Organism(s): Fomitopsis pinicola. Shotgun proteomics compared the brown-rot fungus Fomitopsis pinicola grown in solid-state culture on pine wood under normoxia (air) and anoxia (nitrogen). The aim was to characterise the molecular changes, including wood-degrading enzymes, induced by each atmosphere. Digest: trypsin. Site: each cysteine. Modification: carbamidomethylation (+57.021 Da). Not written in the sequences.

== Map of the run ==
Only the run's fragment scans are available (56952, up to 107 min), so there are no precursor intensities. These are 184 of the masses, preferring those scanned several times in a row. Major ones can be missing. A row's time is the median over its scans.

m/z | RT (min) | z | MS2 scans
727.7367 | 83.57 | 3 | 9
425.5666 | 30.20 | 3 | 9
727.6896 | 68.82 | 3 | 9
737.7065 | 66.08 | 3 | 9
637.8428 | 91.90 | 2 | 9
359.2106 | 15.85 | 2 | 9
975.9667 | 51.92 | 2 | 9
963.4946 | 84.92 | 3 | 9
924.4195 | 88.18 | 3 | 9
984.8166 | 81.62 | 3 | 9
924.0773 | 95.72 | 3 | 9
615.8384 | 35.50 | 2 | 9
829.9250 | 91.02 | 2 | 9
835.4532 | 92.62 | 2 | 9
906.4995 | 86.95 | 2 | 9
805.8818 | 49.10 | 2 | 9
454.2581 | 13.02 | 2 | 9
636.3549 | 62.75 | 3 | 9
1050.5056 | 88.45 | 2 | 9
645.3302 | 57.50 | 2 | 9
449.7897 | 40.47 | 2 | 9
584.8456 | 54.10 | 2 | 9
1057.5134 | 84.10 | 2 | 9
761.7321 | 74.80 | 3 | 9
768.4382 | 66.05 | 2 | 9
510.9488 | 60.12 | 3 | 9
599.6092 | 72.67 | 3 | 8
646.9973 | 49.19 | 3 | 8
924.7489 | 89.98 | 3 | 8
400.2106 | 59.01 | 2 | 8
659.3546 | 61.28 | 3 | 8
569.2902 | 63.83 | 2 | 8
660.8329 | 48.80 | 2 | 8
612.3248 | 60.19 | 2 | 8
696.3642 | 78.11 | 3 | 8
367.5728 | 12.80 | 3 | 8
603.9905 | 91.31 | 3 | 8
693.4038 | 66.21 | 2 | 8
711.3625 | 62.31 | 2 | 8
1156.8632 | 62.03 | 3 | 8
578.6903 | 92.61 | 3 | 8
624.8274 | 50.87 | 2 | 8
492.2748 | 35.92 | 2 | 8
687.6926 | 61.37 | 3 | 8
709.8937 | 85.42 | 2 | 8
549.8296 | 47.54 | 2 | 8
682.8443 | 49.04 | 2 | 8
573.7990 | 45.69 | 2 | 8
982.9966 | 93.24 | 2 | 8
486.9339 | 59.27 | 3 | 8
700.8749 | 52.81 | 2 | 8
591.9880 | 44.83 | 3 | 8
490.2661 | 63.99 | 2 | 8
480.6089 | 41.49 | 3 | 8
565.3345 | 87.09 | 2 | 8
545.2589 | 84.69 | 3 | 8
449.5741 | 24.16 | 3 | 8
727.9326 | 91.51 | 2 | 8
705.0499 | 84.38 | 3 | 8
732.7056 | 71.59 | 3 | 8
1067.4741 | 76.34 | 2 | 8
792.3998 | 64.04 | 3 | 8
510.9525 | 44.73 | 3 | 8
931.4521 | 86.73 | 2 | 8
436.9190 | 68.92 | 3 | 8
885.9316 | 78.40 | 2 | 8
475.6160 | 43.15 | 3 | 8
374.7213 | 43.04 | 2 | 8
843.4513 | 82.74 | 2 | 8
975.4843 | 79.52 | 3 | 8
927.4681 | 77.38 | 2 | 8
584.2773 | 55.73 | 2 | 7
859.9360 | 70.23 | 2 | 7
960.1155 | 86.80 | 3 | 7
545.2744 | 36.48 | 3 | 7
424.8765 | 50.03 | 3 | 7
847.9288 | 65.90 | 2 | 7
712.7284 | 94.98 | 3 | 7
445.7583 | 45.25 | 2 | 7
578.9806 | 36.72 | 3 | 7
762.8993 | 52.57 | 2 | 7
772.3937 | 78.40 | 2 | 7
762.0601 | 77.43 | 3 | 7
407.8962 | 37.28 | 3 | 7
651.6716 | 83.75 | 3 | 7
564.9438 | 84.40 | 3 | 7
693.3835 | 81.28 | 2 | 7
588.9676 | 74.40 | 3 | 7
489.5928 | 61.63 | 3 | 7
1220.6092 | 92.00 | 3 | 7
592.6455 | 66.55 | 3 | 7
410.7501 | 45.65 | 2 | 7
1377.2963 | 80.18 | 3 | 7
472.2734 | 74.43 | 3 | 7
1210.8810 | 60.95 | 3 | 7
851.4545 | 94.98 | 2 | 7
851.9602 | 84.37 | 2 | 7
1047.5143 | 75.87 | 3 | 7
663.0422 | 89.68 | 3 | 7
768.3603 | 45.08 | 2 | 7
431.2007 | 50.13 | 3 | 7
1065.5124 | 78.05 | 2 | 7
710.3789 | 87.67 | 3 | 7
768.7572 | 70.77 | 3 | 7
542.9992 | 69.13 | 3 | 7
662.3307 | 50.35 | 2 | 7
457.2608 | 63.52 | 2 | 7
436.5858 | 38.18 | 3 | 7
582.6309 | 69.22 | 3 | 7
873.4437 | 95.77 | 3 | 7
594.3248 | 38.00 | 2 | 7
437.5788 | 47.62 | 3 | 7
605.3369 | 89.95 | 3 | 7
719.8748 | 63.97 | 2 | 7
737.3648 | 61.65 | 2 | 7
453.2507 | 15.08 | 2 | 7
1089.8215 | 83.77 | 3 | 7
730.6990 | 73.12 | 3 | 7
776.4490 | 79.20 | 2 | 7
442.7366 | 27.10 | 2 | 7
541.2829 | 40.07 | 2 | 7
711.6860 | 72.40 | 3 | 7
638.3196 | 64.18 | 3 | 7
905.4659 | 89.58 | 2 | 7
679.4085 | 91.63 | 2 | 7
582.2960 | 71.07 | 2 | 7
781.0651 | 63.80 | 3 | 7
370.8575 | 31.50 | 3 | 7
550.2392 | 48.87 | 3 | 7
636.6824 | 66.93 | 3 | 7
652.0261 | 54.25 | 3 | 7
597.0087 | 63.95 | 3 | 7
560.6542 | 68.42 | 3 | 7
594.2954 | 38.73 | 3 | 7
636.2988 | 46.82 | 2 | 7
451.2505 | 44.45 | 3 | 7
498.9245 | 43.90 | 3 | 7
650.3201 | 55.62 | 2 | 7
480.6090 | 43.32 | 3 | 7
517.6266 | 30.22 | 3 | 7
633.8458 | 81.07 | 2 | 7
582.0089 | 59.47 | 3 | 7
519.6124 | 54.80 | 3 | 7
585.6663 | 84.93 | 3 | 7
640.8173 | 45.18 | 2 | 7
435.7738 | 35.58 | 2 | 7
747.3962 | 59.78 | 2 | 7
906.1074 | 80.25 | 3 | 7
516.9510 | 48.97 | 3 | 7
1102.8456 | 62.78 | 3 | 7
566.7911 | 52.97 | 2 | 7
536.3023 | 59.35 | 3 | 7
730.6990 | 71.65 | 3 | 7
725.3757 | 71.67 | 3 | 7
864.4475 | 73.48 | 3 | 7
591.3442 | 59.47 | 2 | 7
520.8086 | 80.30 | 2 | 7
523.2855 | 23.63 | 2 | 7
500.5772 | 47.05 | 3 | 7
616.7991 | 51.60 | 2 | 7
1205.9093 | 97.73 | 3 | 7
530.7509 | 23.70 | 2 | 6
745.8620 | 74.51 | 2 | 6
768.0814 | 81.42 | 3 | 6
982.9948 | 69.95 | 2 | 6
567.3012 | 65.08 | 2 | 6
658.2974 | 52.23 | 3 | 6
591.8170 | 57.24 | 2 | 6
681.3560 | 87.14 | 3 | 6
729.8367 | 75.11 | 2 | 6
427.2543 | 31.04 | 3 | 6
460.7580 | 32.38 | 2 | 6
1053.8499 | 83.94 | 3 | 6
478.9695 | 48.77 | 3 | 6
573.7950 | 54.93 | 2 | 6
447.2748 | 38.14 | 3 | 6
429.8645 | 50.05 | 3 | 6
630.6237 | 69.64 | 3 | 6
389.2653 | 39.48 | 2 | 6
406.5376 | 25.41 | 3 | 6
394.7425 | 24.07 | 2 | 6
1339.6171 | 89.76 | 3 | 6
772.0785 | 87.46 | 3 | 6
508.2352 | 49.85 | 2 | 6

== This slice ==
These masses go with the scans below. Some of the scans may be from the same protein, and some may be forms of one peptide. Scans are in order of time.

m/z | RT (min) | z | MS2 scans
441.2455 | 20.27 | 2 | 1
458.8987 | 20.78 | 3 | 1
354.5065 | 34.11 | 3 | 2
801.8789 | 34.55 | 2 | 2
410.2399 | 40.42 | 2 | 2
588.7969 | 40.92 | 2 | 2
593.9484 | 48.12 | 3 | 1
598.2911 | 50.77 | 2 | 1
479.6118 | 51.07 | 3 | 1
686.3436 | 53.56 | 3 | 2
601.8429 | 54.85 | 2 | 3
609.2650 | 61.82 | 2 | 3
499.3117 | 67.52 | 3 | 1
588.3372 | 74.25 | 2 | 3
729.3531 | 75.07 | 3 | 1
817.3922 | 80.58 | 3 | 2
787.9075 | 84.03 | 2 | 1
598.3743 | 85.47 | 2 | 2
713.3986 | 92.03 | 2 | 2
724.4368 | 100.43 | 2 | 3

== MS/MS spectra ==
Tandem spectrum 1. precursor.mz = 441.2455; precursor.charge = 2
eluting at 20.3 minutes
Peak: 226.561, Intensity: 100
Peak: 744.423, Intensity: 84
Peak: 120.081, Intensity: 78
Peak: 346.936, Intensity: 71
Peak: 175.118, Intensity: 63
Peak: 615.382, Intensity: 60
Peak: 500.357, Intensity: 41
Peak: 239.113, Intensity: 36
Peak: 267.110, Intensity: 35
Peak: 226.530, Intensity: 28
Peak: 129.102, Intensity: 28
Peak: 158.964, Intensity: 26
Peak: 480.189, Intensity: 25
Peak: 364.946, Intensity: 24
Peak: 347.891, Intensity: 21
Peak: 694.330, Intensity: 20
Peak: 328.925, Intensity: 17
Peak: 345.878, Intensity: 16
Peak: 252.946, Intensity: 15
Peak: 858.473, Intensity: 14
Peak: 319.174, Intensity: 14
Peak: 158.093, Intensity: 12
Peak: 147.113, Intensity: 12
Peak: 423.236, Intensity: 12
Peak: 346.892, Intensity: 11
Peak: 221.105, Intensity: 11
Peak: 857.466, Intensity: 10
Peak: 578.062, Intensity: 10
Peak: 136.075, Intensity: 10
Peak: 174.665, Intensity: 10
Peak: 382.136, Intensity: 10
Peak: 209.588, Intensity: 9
Likeliest peptide: HEDVLLR - firm
Protein: RNA helicase (FOMPIDRAFT_1045103, S8EL22, Fomitopsis schrenkii)
Interpreted peaks:
- 158.093: y1-17
- 175.118: y1
- 239.113: a2
- 267.110: b2
- 382.136: b3
- 500.357: y4
- 615.382: y5
- 744.423: y6

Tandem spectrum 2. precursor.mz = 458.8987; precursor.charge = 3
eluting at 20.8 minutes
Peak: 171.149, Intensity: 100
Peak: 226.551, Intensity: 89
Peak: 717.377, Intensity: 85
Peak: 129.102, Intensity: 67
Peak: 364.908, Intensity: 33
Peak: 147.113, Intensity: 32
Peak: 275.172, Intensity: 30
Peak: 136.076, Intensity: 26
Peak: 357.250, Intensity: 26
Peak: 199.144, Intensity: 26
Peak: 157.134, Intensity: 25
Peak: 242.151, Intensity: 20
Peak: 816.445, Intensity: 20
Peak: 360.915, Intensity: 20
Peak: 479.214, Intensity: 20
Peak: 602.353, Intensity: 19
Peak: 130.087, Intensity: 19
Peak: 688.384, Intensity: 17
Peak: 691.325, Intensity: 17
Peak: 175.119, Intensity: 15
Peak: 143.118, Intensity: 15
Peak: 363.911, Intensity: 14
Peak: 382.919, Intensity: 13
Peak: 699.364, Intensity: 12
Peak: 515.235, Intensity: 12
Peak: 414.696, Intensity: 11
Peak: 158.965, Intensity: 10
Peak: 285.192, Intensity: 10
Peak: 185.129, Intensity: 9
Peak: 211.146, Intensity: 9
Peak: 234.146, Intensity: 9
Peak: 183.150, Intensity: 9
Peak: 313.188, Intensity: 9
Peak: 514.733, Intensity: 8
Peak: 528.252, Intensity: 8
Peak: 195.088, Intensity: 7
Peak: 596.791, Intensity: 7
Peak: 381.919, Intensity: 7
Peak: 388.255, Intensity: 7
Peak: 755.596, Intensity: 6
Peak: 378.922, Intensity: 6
Likeliest peptide: HGIGYYHEALSK - firm
Protein: RNA helicase (FOMPIDRAFT_1045103, S8EL22, Fomitopsis schrenkii)
Interpreted peaks:
- 129.102: y1-18
- 130.087: y1-17
- 136.076: Y immonium
- 147.113: y1
- 195.088: b2
- 234.146: y2
- 414.696: b7^2
- 479.214: b8^2
- 514.733: b9^2
- 528.252: b5
- 691.325: b6

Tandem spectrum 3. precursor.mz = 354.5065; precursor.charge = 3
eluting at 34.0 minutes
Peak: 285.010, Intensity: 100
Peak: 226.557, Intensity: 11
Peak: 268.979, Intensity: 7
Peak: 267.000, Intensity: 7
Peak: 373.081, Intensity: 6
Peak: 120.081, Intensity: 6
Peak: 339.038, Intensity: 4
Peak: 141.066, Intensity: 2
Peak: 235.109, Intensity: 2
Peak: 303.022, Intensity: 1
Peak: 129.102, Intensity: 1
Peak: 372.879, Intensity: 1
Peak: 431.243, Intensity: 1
Likeliest peptide: ADFEAPHFK - tentative
Protein: RNA helicase (FOMPIDRAFT_1045103, S8EL22, Fomitopsis schrenkii), if the peptide is right
Interpreted peaks:
- 120.081: F immonium
- 129.102: y1-18
- 431.243: y3

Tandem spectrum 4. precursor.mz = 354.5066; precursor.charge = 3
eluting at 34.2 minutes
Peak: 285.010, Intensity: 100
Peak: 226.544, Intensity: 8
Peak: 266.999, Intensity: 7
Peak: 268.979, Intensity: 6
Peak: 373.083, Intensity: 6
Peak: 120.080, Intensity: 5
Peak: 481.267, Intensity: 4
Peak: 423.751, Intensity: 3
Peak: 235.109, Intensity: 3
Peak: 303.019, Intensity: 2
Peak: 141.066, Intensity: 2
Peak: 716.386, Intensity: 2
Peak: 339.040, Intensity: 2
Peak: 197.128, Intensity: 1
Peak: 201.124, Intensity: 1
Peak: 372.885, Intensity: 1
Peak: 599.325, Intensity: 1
Likeliest peptide: ADFEAPHFK - tentative
Protein: RNA helicase (FOMPIDRAFT_1045103, S8EL22, Fomitopsis schrenkii), if the peptide is right
Interpreted peaks:
- 120.080: F immonium
- 599.325: y5

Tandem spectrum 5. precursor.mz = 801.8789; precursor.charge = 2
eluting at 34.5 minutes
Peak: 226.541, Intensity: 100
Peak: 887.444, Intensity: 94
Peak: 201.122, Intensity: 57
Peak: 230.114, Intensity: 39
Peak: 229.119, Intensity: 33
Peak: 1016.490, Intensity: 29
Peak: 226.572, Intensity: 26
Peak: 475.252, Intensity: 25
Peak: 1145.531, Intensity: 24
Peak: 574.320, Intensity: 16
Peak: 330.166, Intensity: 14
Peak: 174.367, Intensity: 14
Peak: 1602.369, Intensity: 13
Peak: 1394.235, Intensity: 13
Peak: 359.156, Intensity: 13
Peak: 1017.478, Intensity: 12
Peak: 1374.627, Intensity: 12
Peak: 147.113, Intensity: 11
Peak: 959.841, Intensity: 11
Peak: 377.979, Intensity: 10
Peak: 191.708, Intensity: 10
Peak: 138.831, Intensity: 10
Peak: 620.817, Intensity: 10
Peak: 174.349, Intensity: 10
Likeliest peptide: DITQEEPSEVEAQK - firm
Protein: Succinate--CoA ligase [ADP-forming] subunit beta, mitochondrial (FOMPIDRAFT_1124906, S8E1R9, Fomitopsis schrenkii)
Interpreted peaks:
- 147.113: y1
- 201.122: a2
- 229.119: b2
- 230.114: int. TQ
- 330.166: b3
- 359.156: int. TQE
- 475.252: y4
- 574.320: y5
- 887.444: y8
- 1016.490: y9
- 1145.531: y10
- 1374.627: y12

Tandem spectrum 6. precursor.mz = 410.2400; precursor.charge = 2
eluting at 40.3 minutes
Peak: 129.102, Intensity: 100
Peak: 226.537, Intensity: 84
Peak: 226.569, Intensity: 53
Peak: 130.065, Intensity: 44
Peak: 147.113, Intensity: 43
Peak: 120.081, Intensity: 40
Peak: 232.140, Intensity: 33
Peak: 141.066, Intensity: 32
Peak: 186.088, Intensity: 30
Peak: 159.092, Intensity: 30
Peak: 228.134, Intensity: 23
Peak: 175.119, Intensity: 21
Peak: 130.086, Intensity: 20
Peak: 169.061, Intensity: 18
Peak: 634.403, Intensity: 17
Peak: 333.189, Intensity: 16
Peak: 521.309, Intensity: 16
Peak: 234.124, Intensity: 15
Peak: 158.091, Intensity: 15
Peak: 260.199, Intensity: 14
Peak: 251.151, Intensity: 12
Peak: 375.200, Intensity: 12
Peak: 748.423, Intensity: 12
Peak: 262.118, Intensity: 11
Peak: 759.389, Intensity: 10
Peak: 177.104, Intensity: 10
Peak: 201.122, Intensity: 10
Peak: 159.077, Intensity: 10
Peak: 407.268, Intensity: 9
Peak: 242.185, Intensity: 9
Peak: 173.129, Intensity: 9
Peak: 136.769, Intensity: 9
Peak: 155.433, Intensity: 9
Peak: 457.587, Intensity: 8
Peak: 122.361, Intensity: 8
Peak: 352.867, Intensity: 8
Likeliest peptide: ANLNFIK - firm
Protein: Succinate--CoA ligase [ADP-forming] subunit beta, mitochondrial (FOMPIDRAFT_1124906, S8E1R9, Fomitopsis schrenkii)
Interpreted peaks:
- 120.081: F immonium
- 129.102: y1-18
- 130.086: y1-17
- 147.113: y1
- 158.091: a2
- 169.061: b2-17
- 186.088: b2
- 242.185: y2-18
- 260.199: y2
- 375.200: int. LNF
- 407.268: y3
- 521.309: y4
- 634.403: y5
- 748.423: y6

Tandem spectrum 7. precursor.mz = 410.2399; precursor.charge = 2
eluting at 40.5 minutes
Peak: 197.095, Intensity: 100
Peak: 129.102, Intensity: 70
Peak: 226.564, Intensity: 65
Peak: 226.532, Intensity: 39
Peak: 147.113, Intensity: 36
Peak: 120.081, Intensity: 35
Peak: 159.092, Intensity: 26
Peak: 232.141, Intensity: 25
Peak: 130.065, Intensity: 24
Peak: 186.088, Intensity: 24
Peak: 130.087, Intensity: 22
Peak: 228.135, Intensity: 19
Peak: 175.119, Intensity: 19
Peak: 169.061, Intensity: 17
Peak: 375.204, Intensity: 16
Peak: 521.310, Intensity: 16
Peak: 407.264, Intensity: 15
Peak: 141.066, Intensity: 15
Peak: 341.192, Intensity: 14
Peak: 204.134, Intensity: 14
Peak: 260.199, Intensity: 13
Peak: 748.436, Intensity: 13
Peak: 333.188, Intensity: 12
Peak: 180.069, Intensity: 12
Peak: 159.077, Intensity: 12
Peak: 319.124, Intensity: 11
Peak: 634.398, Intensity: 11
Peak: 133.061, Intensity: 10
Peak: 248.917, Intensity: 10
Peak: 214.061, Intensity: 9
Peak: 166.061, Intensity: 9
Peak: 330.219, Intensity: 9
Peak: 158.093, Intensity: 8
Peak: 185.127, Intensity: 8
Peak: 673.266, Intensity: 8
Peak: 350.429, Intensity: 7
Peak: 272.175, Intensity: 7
Same precursor as scan 6 and at about the same time. Recurring here: that scan's b2, y1, y2, y3, y4, y5 and y6.
Likeliest peptide: ANLNFIK - firm
Protein: Succinate--CoA ligase [ADP-forming] subunit beta, mitochondrial (FOMPIDRAFT_1124906, S8E1R9, Fomitopsis schrenkii)
Interpreted peaks:
- 120.081: F immonium
- 129.102: y1-18
- 130.087: y1-17
- 147.113: y1
- 158.093: a2
- 169.061: b2-17
- 186.088: b2
- 260.199: y2
- 375.204: int. LNF
- 407.264: y3
- 521.310: y4
- 634.398: y5
- 748.436: y6

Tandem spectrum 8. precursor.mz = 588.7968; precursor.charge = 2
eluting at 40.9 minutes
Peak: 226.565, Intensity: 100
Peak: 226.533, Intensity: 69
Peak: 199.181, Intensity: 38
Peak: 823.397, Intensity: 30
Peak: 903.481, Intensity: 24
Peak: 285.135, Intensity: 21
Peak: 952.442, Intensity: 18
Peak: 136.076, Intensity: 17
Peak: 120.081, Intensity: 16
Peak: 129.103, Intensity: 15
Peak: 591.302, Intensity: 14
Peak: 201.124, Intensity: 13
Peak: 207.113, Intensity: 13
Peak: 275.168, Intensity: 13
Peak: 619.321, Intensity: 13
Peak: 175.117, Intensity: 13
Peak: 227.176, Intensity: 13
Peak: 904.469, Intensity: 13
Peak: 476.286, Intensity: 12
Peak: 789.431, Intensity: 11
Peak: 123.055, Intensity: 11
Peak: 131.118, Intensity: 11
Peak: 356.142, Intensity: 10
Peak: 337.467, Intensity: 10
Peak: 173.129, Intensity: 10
Likeliest peptide: ICNAVMLAER - good
Protein: Succinate--CoA ligase [ADP-forming] subunit beta, mitochondrial (FOMPIDRAFT_1124906, S8E1R9, Fomitopsis schrenkii)
Interpreted peaks:
- 175.117: y1
- 619.321: y5
- 789.431: y7
- 903.481: y8

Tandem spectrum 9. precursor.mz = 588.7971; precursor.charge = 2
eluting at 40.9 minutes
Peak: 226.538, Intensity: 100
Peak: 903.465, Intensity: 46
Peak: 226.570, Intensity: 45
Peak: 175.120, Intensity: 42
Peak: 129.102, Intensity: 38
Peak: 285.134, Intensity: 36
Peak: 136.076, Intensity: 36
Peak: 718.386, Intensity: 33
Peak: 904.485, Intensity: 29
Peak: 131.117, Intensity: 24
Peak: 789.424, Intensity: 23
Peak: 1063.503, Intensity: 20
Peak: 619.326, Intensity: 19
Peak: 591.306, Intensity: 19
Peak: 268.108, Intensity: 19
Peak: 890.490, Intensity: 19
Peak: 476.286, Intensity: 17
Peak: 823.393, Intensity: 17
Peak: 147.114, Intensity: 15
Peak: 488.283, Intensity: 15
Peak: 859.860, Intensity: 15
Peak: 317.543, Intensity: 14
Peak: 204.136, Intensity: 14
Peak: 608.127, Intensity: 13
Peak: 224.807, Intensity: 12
The same precursor as scan 8 and at about the same time. The peaks in common include scan 8's y1, y5, y7 and y8.
Likeliest peptide: ICNAVMLAER - firm
Protein: Succinate--CoA ligase [ADP-forming] subunit beta, mitochondrial (FOMPIDRAFT_1124906, S8E1R9, Fomitopsis schrenkii)
Interpreted peaks:
- 175.120: y1
- 488.283: y4
- 619.326: y5
- 718.386: y6
- 789.424: y7
- 903.465: y8
- 1063.503: y9

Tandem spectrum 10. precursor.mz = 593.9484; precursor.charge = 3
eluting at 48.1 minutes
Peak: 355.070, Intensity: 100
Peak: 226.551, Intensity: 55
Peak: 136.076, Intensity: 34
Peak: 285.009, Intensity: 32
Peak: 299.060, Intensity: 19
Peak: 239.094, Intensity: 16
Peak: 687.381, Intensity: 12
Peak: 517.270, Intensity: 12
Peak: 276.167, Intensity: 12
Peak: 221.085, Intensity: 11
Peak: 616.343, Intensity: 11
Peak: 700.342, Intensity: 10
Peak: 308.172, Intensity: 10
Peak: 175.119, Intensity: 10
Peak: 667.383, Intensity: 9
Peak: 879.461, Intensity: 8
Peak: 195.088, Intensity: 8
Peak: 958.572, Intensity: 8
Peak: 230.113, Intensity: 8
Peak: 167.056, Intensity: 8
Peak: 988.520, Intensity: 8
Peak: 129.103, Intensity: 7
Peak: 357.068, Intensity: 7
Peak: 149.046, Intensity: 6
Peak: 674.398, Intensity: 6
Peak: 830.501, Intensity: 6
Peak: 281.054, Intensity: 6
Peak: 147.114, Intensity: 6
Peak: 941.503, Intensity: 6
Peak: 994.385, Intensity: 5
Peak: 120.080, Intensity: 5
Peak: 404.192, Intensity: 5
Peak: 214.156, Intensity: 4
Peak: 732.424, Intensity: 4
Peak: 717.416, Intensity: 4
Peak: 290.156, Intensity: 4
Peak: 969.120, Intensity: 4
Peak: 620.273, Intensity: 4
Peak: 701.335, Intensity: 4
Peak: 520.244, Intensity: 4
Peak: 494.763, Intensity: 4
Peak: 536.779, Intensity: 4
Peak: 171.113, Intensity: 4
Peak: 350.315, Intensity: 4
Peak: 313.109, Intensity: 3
Likeliest peptide: ENASHEYYVAVLNDR - good
Protein: Succinate--CoA ligase [ADP-forming] subunit beta, mitochondrial (FOMPIDRAFT_1124906, S8E1R9, Fomitopsis schrenkii)
Interpreted peaks:
- 136.076: Y immonium
- 175.119: y1
- 404.192: y3
- 517.270: y4
- 616.343: y5
- 687.381: y6
- 994.385: b8

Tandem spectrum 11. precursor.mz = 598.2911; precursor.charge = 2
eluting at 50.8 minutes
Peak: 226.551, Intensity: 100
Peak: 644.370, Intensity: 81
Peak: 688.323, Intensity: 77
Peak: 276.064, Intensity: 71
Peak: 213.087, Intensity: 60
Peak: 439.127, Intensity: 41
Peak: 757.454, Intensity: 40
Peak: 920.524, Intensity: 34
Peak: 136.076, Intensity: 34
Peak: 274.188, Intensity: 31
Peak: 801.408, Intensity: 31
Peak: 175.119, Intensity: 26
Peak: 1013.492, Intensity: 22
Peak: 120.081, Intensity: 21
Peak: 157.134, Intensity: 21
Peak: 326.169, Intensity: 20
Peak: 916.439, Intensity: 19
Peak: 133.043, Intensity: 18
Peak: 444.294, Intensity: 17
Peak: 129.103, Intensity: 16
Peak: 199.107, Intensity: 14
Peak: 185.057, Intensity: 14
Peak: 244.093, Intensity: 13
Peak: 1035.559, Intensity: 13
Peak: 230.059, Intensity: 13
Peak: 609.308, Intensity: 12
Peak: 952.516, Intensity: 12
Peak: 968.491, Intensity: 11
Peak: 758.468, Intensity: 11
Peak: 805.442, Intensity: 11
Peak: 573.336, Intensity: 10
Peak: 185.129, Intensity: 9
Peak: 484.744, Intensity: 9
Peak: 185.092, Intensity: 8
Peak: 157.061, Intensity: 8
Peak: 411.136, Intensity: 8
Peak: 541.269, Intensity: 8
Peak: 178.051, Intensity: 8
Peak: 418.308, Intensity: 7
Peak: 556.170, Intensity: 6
Likeliest peptide: CDYIAEGVIR - firm
Protein: Succinate--CoA ligase [ADP-forming] subunit beta, mitochondrial (FOMPIDRAFT_1124906, S8E1R9, Fomitopsis schrenkii)
Interpreted peaks:
- 133.043: a1
- 136.076: Y immonium
- 175.119: y1
- 276.064: b2
- 411.136: a3
- 439.127: b3
- 444.294: y4
- 573.336: y5
- 644.370: y6
- 757.454: y7
- 920.524: y8
- 1035.559: y9

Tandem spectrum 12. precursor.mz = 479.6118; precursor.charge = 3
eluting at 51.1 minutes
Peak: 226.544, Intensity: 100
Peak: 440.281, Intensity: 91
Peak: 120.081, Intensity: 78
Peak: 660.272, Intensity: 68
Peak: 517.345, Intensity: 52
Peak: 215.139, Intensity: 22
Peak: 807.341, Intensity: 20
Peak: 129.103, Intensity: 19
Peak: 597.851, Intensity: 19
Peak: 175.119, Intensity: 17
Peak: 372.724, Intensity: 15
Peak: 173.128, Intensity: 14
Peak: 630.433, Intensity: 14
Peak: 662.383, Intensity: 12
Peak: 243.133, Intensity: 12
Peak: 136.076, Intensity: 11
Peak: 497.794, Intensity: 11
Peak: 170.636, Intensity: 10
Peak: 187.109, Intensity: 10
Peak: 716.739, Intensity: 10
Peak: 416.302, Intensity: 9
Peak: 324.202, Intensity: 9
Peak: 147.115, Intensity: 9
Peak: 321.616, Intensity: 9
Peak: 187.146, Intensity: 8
Likeliest peptide: IESLDPALIRPGR - good
Protein: 26S proteasome regulatory subunit 4 homolog (FOMPIDRAFT_1023309, S8FJ27, Fomitopsis schrenkii)
Interpreted peaks:
- 175.119: y1
- 215.139: a2
- 243.133: b2
- 440.281: y8^2
- 497.794: y9^2
- 597.851: y11^2
Likely also present: RWDSDFLTLRK, 3+, precursor 479.59. Ions: y1 147.115, y3 416.302, y4 517.345, y5 630.433, b5 660.272, b6 807.341

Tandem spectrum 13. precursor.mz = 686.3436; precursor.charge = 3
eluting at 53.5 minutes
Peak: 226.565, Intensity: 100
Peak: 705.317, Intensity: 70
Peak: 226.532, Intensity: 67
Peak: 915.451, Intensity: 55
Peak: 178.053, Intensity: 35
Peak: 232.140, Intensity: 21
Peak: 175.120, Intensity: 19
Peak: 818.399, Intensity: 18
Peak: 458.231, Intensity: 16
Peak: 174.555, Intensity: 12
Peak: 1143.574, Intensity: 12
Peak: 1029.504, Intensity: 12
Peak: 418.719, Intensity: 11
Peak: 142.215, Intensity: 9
Likeliest peptide: EKDATQIEINPLGETADGR - good
Protein: Succinate--CoA ligase [ADP-forming] subunit beta, mitochondrial (FOMPIDRAFT_1124906, S8E1R9, Fomitopsis schrenkii)
Interpreted peaks:
- 175.120: y1
- 232.140: y2
- 458.231: b8^2
- 705.317: y7
- 818.399: y8
- 915.451: b8
- 1029.504: y10

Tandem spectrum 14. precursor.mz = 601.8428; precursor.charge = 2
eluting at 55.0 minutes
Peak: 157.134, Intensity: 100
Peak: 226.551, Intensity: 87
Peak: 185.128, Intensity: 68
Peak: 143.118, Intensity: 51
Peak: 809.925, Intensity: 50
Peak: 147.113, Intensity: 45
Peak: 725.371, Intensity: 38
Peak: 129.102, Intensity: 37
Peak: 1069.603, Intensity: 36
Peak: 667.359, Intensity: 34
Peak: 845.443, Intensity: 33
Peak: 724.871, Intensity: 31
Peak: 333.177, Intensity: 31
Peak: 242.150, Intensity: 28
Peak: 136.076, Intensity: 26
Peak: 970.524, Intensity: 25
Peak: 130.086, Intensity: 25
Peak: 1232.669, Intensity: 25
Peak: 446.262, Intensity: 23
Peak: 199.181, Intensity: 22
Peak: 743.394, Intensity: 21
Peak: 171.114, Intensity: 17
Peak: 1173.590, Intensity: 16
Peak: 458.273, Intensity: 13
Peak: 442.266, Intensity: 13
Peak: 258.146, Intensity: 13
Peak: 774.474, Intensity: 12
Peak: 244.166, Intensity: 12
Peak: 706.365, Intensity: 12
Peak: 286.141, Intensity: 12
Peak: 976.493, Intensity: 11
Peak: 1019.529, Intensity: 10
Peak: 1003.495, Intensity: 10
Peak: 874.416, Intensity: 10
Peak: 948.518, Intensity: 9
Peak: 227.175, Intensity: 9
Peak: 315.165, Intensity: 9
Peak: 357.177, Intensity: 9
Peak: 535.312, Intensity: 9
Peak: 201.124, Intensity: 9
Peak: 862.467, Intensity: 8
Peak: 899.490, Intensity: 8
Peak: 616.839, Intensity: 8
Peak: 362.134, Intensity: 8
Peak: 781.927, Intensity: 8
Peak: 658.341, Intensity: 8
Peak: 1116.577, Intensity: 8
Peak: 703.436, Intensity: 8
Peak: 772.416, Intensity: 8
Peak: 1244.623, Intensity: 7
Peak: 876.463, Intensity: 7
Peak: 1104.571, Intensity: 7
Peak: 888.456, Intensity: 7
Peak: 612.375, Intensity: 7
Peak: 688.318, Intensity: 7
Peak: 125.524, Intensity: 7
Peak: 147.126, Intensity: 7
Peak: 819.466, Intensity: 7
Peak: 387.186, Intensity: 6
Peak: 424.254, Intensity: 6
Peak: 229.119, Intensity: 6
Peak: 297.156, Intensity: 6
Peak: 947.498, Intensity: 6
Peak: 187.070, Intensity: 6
Likeliest peptide: LLNSYGIPTPK - firm
Protein: Succinate--CoA ligase [ADP-forming] subunit beta, mitochondrial (FOMPIDRAFT_1124906, S8E1R9, Fomitopsis schrenkii)
Interpreted peaks:
- 129.102: y1-18
- 130.086: y1-17
- 136.076: Y immonium
- 147.113: y1
- 199.181: a2
- 227.175: b2
- 244.166: y2
- 424.254: y4-18
- 442.266: y4
- 612.375: y6
- 845.443: y8-17
- 862.467: y8
Likely also present: IAGIDTYVARPAELGEK, 3+, precursor 601.66. Ions: b2 185.128, b3 242.150, y3 333.177, y4 446.262, y7 743.394, y8 899.490, y10 1069.603, y11 1232.669

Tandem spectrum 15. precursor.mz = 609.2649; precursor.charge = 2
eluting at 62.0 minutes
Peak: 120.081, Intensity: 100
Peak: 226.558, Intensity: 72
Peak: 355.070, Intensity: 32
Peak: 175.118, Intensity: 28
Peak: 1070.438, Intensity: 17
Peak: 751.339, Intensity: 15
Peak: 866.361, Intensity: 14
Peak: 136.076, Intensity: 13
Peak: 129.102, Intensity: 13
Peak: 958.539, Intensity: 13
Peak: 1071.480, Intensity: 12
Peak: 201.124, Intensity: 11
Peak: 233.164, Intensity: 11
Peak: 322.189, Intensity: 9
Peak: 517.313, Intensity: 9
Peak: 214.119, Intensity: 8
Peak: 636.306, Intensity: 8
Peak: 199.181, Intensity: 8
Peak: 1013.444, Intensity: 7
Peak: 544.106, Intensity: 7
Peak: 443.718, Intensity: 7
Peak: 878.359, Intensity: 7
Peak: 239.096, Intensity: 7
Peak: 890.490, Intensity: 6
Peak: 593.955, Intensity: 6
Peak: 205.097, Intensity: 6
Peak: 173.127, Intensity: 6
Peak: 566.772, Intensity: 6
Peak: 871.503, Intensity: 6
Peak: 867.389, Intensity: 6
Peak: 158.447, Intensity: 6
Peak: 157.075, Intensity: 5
Likeliest peptide: FGFDDNAEFR - firm
Protein: Succinate--CoA ligase [ADP-forming] subunit beta, mitochondrial (FOMPIDRAFT_1124906, S8E1R9, Fomitopsis schrenkii)
Interpreted peaks:
- 120.081: F immonium
- 175.118: y1
- 205.097: b2
- 322.189: y2
- 636.306: y5
- 751.339: y6
- 866.361: y7
- 1013.444: y8
- 1070.438: y9

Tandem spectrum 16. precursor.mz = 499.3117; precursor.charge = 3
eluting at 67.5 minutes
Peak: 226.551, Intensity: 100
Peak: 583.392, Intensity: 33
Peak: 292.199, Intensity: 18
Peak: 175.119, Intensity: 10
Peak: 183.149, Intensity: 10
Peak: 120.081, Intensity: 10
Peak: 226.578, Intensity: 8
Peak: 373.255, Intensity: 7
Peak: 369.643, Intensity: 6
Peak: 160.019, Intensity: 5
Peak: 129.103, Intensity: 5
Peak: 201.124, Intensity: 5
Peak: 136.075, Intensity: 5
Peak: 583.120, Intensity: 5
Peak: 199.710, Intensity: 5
Likeliest peptide: ATKELGLSIPLVVR - tentative
Protein: Succinate--CoA ligase [ADP-forming] subunit beta, mitochondrial (FOMPIDRAFT_1124906, S8E1R9, Fomitopsis schrenkii), if the peptide is right
Interpreted peaks:
- 175.119: y1
- 292.199: y5^2
- 373.255: y3
- 583.392: y5

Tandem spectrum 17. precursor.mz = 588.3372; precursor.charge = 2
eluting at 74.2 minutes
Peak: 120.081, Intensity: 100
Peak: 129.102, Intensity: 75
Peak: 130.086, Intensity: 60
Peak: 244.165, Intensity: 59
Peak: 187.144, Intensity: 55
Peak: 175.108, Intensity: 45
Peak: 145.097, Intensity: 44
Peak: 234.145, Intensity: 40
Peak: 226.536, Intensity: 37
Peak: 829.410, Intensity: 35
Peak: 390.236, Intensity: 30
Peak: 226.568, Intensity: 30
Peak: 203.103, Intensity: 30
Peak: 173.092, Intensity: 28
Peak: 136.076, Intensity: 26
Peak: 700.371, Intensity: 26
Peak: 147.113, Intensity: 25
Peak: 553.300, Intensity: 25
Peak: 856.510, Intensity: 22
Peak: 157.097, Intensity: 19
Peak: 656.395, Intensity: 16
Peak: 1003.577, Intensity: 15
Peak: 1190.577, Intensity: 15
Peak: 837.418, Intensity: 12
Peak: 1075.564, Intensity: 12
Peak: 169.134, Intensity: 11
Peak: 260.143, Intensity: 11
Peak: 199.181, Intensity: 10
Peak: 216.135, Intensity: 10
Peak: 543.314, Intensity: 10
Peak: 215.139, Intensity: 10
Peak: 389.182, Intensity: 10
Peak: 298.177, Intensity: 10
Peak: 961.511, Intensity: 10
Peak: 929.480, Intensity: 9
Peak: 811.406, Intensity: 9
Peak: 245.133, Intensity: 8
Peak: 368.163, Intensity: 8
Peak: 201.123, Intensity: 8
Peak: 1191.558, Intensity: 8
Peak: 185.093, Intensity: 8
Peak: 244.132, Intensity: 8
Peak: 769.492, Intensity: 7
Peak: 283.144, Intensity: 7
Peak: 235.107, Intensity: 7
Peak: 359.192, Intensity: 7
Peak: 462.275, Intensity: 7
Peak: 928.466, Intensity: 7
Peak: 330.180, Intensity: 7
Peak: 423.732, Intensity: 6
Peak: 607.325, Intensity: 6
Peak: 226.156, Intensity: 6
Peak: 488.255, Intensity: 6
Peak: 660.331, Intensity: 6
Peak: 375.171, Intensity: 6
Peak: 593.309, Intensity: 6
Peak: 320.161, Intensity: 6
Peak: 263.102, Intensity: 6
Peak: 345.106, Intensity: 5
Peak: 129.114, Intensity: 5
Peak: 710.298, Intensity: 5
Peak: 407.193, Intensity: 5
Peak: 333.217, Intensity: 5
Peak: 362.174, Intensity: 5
Likeliest peptide: TAFSILLADPK - firm
Protein: Succinate--CoA ligase [ADP-forming] subunit beta, mitochondrial (FOMPIDRAFT_1124906, S8E1R9, Fomitopsis schrenkii)
Interpreted peaks:
- 120.081: F immonium
- 129.102: y1-18
- 130.086: y1-17
- 145.097: a2
- 147.113: y1
- 173.092: b2
- 226.156: y2-18
- 244.165: y2
- 320.161: b3
- 359.192: y3
- 389.182: b4-18
- 407.193: b4
- 543.314: y5
- 656.395: y6
- 769.492: y7
- 856.510: y8
- 1003.577: y9
Likely also present: TTIMKDFVEFYGVSK, 3+, precursor 588.97. Ions: b2 203.103, y2 234.145, y4 390.236, y5 553.300, y6 700.371, y7 829.410, b7 837.418, y10 1190.577

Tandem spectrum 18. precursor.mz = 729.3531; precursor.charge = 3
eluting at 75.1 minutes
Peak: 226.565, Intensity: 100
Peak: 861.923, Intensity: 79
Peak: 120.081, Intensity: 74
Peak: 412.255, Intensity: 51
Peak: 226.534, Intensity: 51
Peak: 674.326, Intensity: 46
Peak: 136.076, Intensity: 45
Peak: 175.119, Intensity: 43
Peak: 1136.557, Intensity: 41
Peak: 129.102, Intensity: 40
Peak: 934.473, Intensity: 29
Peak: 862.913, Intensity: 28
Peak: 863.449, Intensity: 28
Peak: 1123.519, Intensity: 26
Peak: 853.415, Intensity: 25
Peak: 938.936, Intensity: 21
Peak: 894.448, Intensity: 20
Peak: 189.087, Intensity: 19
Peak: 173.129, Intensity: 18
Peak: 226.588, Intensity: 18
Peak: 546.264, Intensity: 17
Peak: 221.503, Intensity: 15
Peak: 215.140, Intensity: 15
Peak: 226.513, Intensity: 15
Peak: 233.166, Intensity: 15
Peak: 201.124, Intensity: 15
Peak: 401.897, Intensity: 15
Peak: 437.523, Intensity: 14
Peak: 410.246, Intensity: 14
Likeliest peptide: TKDYLLMEEEFIQNQER - good
Protein: 26S proteasome regulatory subunit 4 homolog (FOMPIDRAFT_1023309, S8FJ27, Fomitopsis schrenkii)
Interpreted peaks:
- 120.081: F immonium
- 136.076: Y immonium
- 175.119: y1
- 546.264: y4
- 674.326: y5
- 934.473: y7
- 1123.519: b9

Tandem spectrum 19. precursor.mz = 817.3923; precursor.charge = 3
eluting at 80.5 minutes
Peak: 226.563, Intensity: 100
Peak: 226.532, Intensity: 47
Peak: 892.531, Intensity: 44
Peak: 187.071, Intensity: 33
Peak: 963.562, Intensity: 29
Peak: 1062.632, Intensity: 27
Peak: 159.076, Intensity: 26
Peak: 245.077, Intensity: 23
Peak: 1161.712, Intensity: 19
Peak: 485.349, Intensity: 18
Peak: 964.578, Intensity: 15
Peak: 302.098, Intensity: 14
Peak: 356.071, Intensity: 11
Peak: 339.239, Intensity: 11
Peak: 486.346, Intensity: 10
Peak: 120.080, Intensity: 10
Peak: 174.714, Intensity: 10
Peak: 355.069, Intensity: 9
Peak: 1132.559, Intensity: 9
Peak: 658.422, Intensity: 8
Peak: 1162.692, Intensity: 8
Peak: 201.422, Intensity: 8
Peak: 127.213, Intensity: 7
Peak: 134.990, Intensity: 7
Likeliest peptide: DADEEAEGDDEIVVAPFYPLKK - good
Protein: RNA helicase (FOMPIDRAFT_1045103, S8EL22, Fomitopsis schrenkii)
Interpreted peaks:
- 120.080: F immonium
- 159.076: a2
- 187.071: b2
- 245.077: int. DE
- 302.098: b3
- 339.239: int. PLK
- 485.349: y4
- 892.531: y7
- 963.562: y8
- 1062.632: y9
- 1132.559: y20^2
- 1161.712: y10

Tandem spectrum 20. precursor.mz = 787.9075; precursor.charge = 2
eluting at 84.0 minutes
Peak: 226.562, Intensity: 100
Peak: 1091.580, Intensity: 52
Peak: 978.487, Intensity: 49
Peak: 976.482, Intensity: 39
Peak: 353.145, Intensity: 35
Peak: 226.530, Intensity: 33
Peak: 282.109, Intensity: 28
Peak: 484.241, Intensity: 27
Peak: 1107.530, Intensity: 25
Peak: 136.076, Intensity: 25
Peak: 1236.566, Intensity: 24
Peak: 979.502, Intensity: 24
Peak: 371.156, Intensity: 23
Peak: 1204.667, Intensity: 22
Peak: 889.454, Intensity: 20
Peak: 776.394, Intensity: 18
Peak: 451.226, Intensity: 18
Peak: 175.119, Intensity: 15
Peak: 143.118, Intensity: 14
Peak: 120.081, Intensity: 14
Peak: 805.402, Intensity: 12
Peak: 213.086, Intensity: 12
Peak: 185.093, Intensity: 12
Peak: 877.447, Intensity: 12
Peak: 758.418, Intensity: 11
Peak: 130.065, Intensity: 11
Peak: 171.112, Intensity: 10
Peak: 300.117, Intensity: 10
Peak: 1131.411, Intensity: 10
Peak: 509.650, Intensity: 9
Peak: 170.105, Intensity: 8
Likeliest peptide: DPSAIITTPIDFER - firm
Protein: Succinate--CoA ligase [ADP-forming] subunit beta, mitochondrial (FOMPIDRAFT_1124906, S8E1R9, Fomitopsis schrenkii)
Interpreted peaks:
- 120.081: F immonium
- 175.119: y1
- 185.093: a2
- 213.086: b2
- 282.109: b3-18
- 300.117: b3
- 353.145: b4-18
- 371.156: b4
- 451.226: y3
- 484.241: b5
- 776.394: y6
- 877.447: y7
- 978.487: y8
- 1091.580: y9
- 1204.667: y10

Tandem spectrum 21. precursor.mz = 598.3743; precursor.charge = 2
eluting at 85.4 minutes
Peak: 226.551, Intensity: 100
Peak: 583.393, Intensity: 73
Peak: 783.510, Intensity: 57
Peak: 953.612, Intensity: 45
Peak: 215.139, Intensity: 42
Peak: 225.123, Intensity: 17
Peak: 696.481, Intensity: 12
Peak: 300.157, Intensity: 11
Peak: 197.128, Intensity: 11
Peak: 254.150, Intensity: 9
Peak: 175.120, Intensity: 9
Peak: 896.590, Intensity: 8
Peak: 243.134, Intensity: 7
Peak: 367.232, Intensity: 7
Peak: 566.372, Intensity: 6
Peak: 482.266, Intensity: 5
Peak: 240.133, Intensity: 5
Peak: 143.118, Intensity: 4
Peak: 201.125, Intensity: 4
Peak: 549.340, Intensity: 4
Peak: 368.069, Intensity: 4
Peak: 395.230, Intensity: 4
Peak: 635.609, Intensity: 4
Likeliest peptide: ELGLSIPLVVR - firm
Protein: Succinate--CoA ligase [ADP-forming] subunit beta, mitochondrial (FOMPIDRAFT_1124906, S8E1R9, Fomitopsis schrenkii)
Interpreted peaks:
- 175.120: y1
- 201.125: int. LS
- 215.139: a2
- 225.123: b2-18
- 243.134: b2
- 300.157: b3
- 395.230: b4-18
- 482.266: b5-18
- 566.372: y5-17
- 583.393: y5
- 696.481: y6
- 783.510: y7
- 896.590: y8
- 953.612: y9

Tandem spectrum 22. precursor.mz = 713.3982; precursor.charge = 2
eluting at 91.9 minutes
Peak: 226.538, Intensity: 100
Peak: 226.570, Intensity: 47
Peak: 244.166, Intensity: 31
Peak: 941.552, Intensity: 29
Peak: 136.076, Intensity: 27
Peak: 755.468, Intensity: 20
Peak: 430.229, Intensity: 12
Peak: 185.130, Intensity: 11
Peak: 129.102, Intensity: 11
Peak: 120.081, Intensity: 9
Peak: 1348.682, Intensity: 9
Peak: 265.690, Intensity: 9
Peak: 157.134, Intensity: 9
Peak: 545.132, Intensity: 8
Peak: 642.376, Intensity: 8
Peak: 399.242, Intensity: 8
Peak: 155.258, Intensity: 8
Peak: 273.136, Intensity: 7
Likeliest peptide: LANWWIVIGEPK - firm
Protein: RNA helicase (FOMPIDRAFT_1045103, S8EL22, Fomitopsis schrenkii)
Interpreted peaks:
- 129.102: y1-18
- 157.134: a2
- 185.130: b2
- 244.166: y2
- 399.242: int. WIV
- 430.229: y4
- 642.376: y6
- 755.468: y7
- 941.552: y8

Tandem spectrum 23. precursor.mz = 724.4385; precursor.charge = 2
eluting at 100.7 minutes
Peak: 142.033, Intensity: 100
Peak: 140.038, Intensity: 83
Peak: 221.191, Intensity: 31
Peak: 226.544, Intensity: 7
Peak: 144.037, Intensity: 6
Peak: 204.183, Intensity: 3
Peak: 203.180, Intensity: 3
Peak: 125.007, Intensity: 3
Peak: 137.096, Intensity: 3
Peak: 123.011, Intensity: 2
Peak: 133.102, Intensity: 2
Likeliest peptide: unknown

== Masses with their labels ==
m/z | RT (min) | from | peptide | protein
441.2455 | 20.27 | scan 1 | HEDVLLR | RNA helicase (S8EL22)
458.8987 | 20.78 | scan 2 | HGIGYYHEALSK | RNA helicase (S8EL22)
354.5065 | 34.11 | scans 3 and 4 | ADFEAPHFK (uncertain) | RNA helicase (S8EL22), if the peptide is right
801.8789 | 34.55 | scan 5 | DITQEEPSEVEAQK | Succinate--CoA ligase [ADP-forming] subunit beta, mitochondrial (S8E1R9)
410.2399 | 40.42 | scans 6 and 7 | ANLNFIK | Succinate--CoA ligase [ADP-forming] subunit beta, mitochondrial (S8E1R9)
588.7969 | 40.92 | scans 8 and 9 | ICNAVMLAER | Succinate--CoA ligase [ADP-forming] subunit beta, mitochondrial (S8E1R9)
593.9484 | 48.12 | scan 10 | ENASHEYYVAVLNDR | Succinate--CoA ligase [ADP-forming] subunit beta, mitochondrial (S8E1R9)
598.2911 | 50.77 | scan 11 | CDYIAEGVIR | Succinate--CoA ligase [ADP-forming] subunit beta, mitochondrial (S8E1R9)
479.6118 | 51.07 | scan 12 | IESLDPALIRPGR | 26S proteasome regulatory subunit 4 homolog (S8FJ27)
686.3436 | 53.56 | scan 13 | EKDATQIEINPLGETADGR | Succinate--CoA ligase [ADP-forming] subunit beta, mitochondrial (S8E1R9)
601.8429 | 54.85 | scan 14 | LLNSYGIPTPK | Succinate--CoA ligase [ADP-forming] subunit beta, mitochondrial (S8E1R9)
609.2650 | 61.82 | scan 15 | FGFDDNAEFR | Succinate--CoA ligase [ADP-forming] subunit beta, mitochondrial (S8E1R9)
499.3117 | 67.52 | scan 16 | ATKELGLSIPLVVR (uncertain) | Succinate--CoA ligase [ADP-forming] subunit beta, mitochondrial (S8E1R9), if the peptide is right
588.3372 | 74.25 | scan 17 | TAFSILLADPK | Succinate--CoA ligase [ADP-forming] subunit beta, mitochondrial (S8E1R9)
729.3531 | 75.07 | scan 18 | TKDYLLMEEEFIQNQER | 26S proteasome regulatory subunit 4 homolog (S8FJ27)
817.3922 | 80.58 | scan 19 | DADEEAEGDDEIVVAPFYPLKK | RNA helicase (S8EL22)
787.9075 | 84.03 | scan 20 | DPSAIITTPIDFER | Succinate--CoA ligase [ADP-forming] subunit beta, mitochondrial (S8E1R9)
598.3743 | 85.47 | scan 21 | ELGLSIPLVVR | Succinate--CoA ligase [ADP-forming] subunit beta, mitochondrial (S8E1R9)
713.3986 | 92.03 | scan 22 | LANWWIVIGEPK | RNA helicase (S8EL22)
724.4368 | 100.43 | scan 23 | unlabelled | -

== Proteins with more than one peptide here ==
- Scans 1, 2, 19 and 22: 4 peptides of RNA helicase (FOMPIDRAFT_1045103, S8EL22, Fomitopsis schrenkii). These scans cover residues 1632-1643, 1881-1887 and 2060-2093 of its 2165 residues. Scans 3 and 4 may belong here too.
- Scans 5, 6, 7, 8, 9, 10, 11, 13, 14, 15, 17, 20 and 21: 11 peptides of Succinate--CoA ligase [ADP-forming] subunit beta, mitochondrial (FOMPIDRAFT_1124906, S8E1R9, Fomitopsis schrenkii). These scans cover residues 33-43, 121-145, 169-182, 220-238, 246-255, 264-284, 330-340, 355-364 and 368-378 of its 417 residues. Scan 16 may belong here too.
- Scans 12 and 18: 2 peptides of 26S proteasome regulatory subunit 4 homolog (FOMPIDRAFT_1023309, S8FJ27, Fomitopsis schrenkii). These scans cover residues 76-92 and 345-357 of its 451 residues.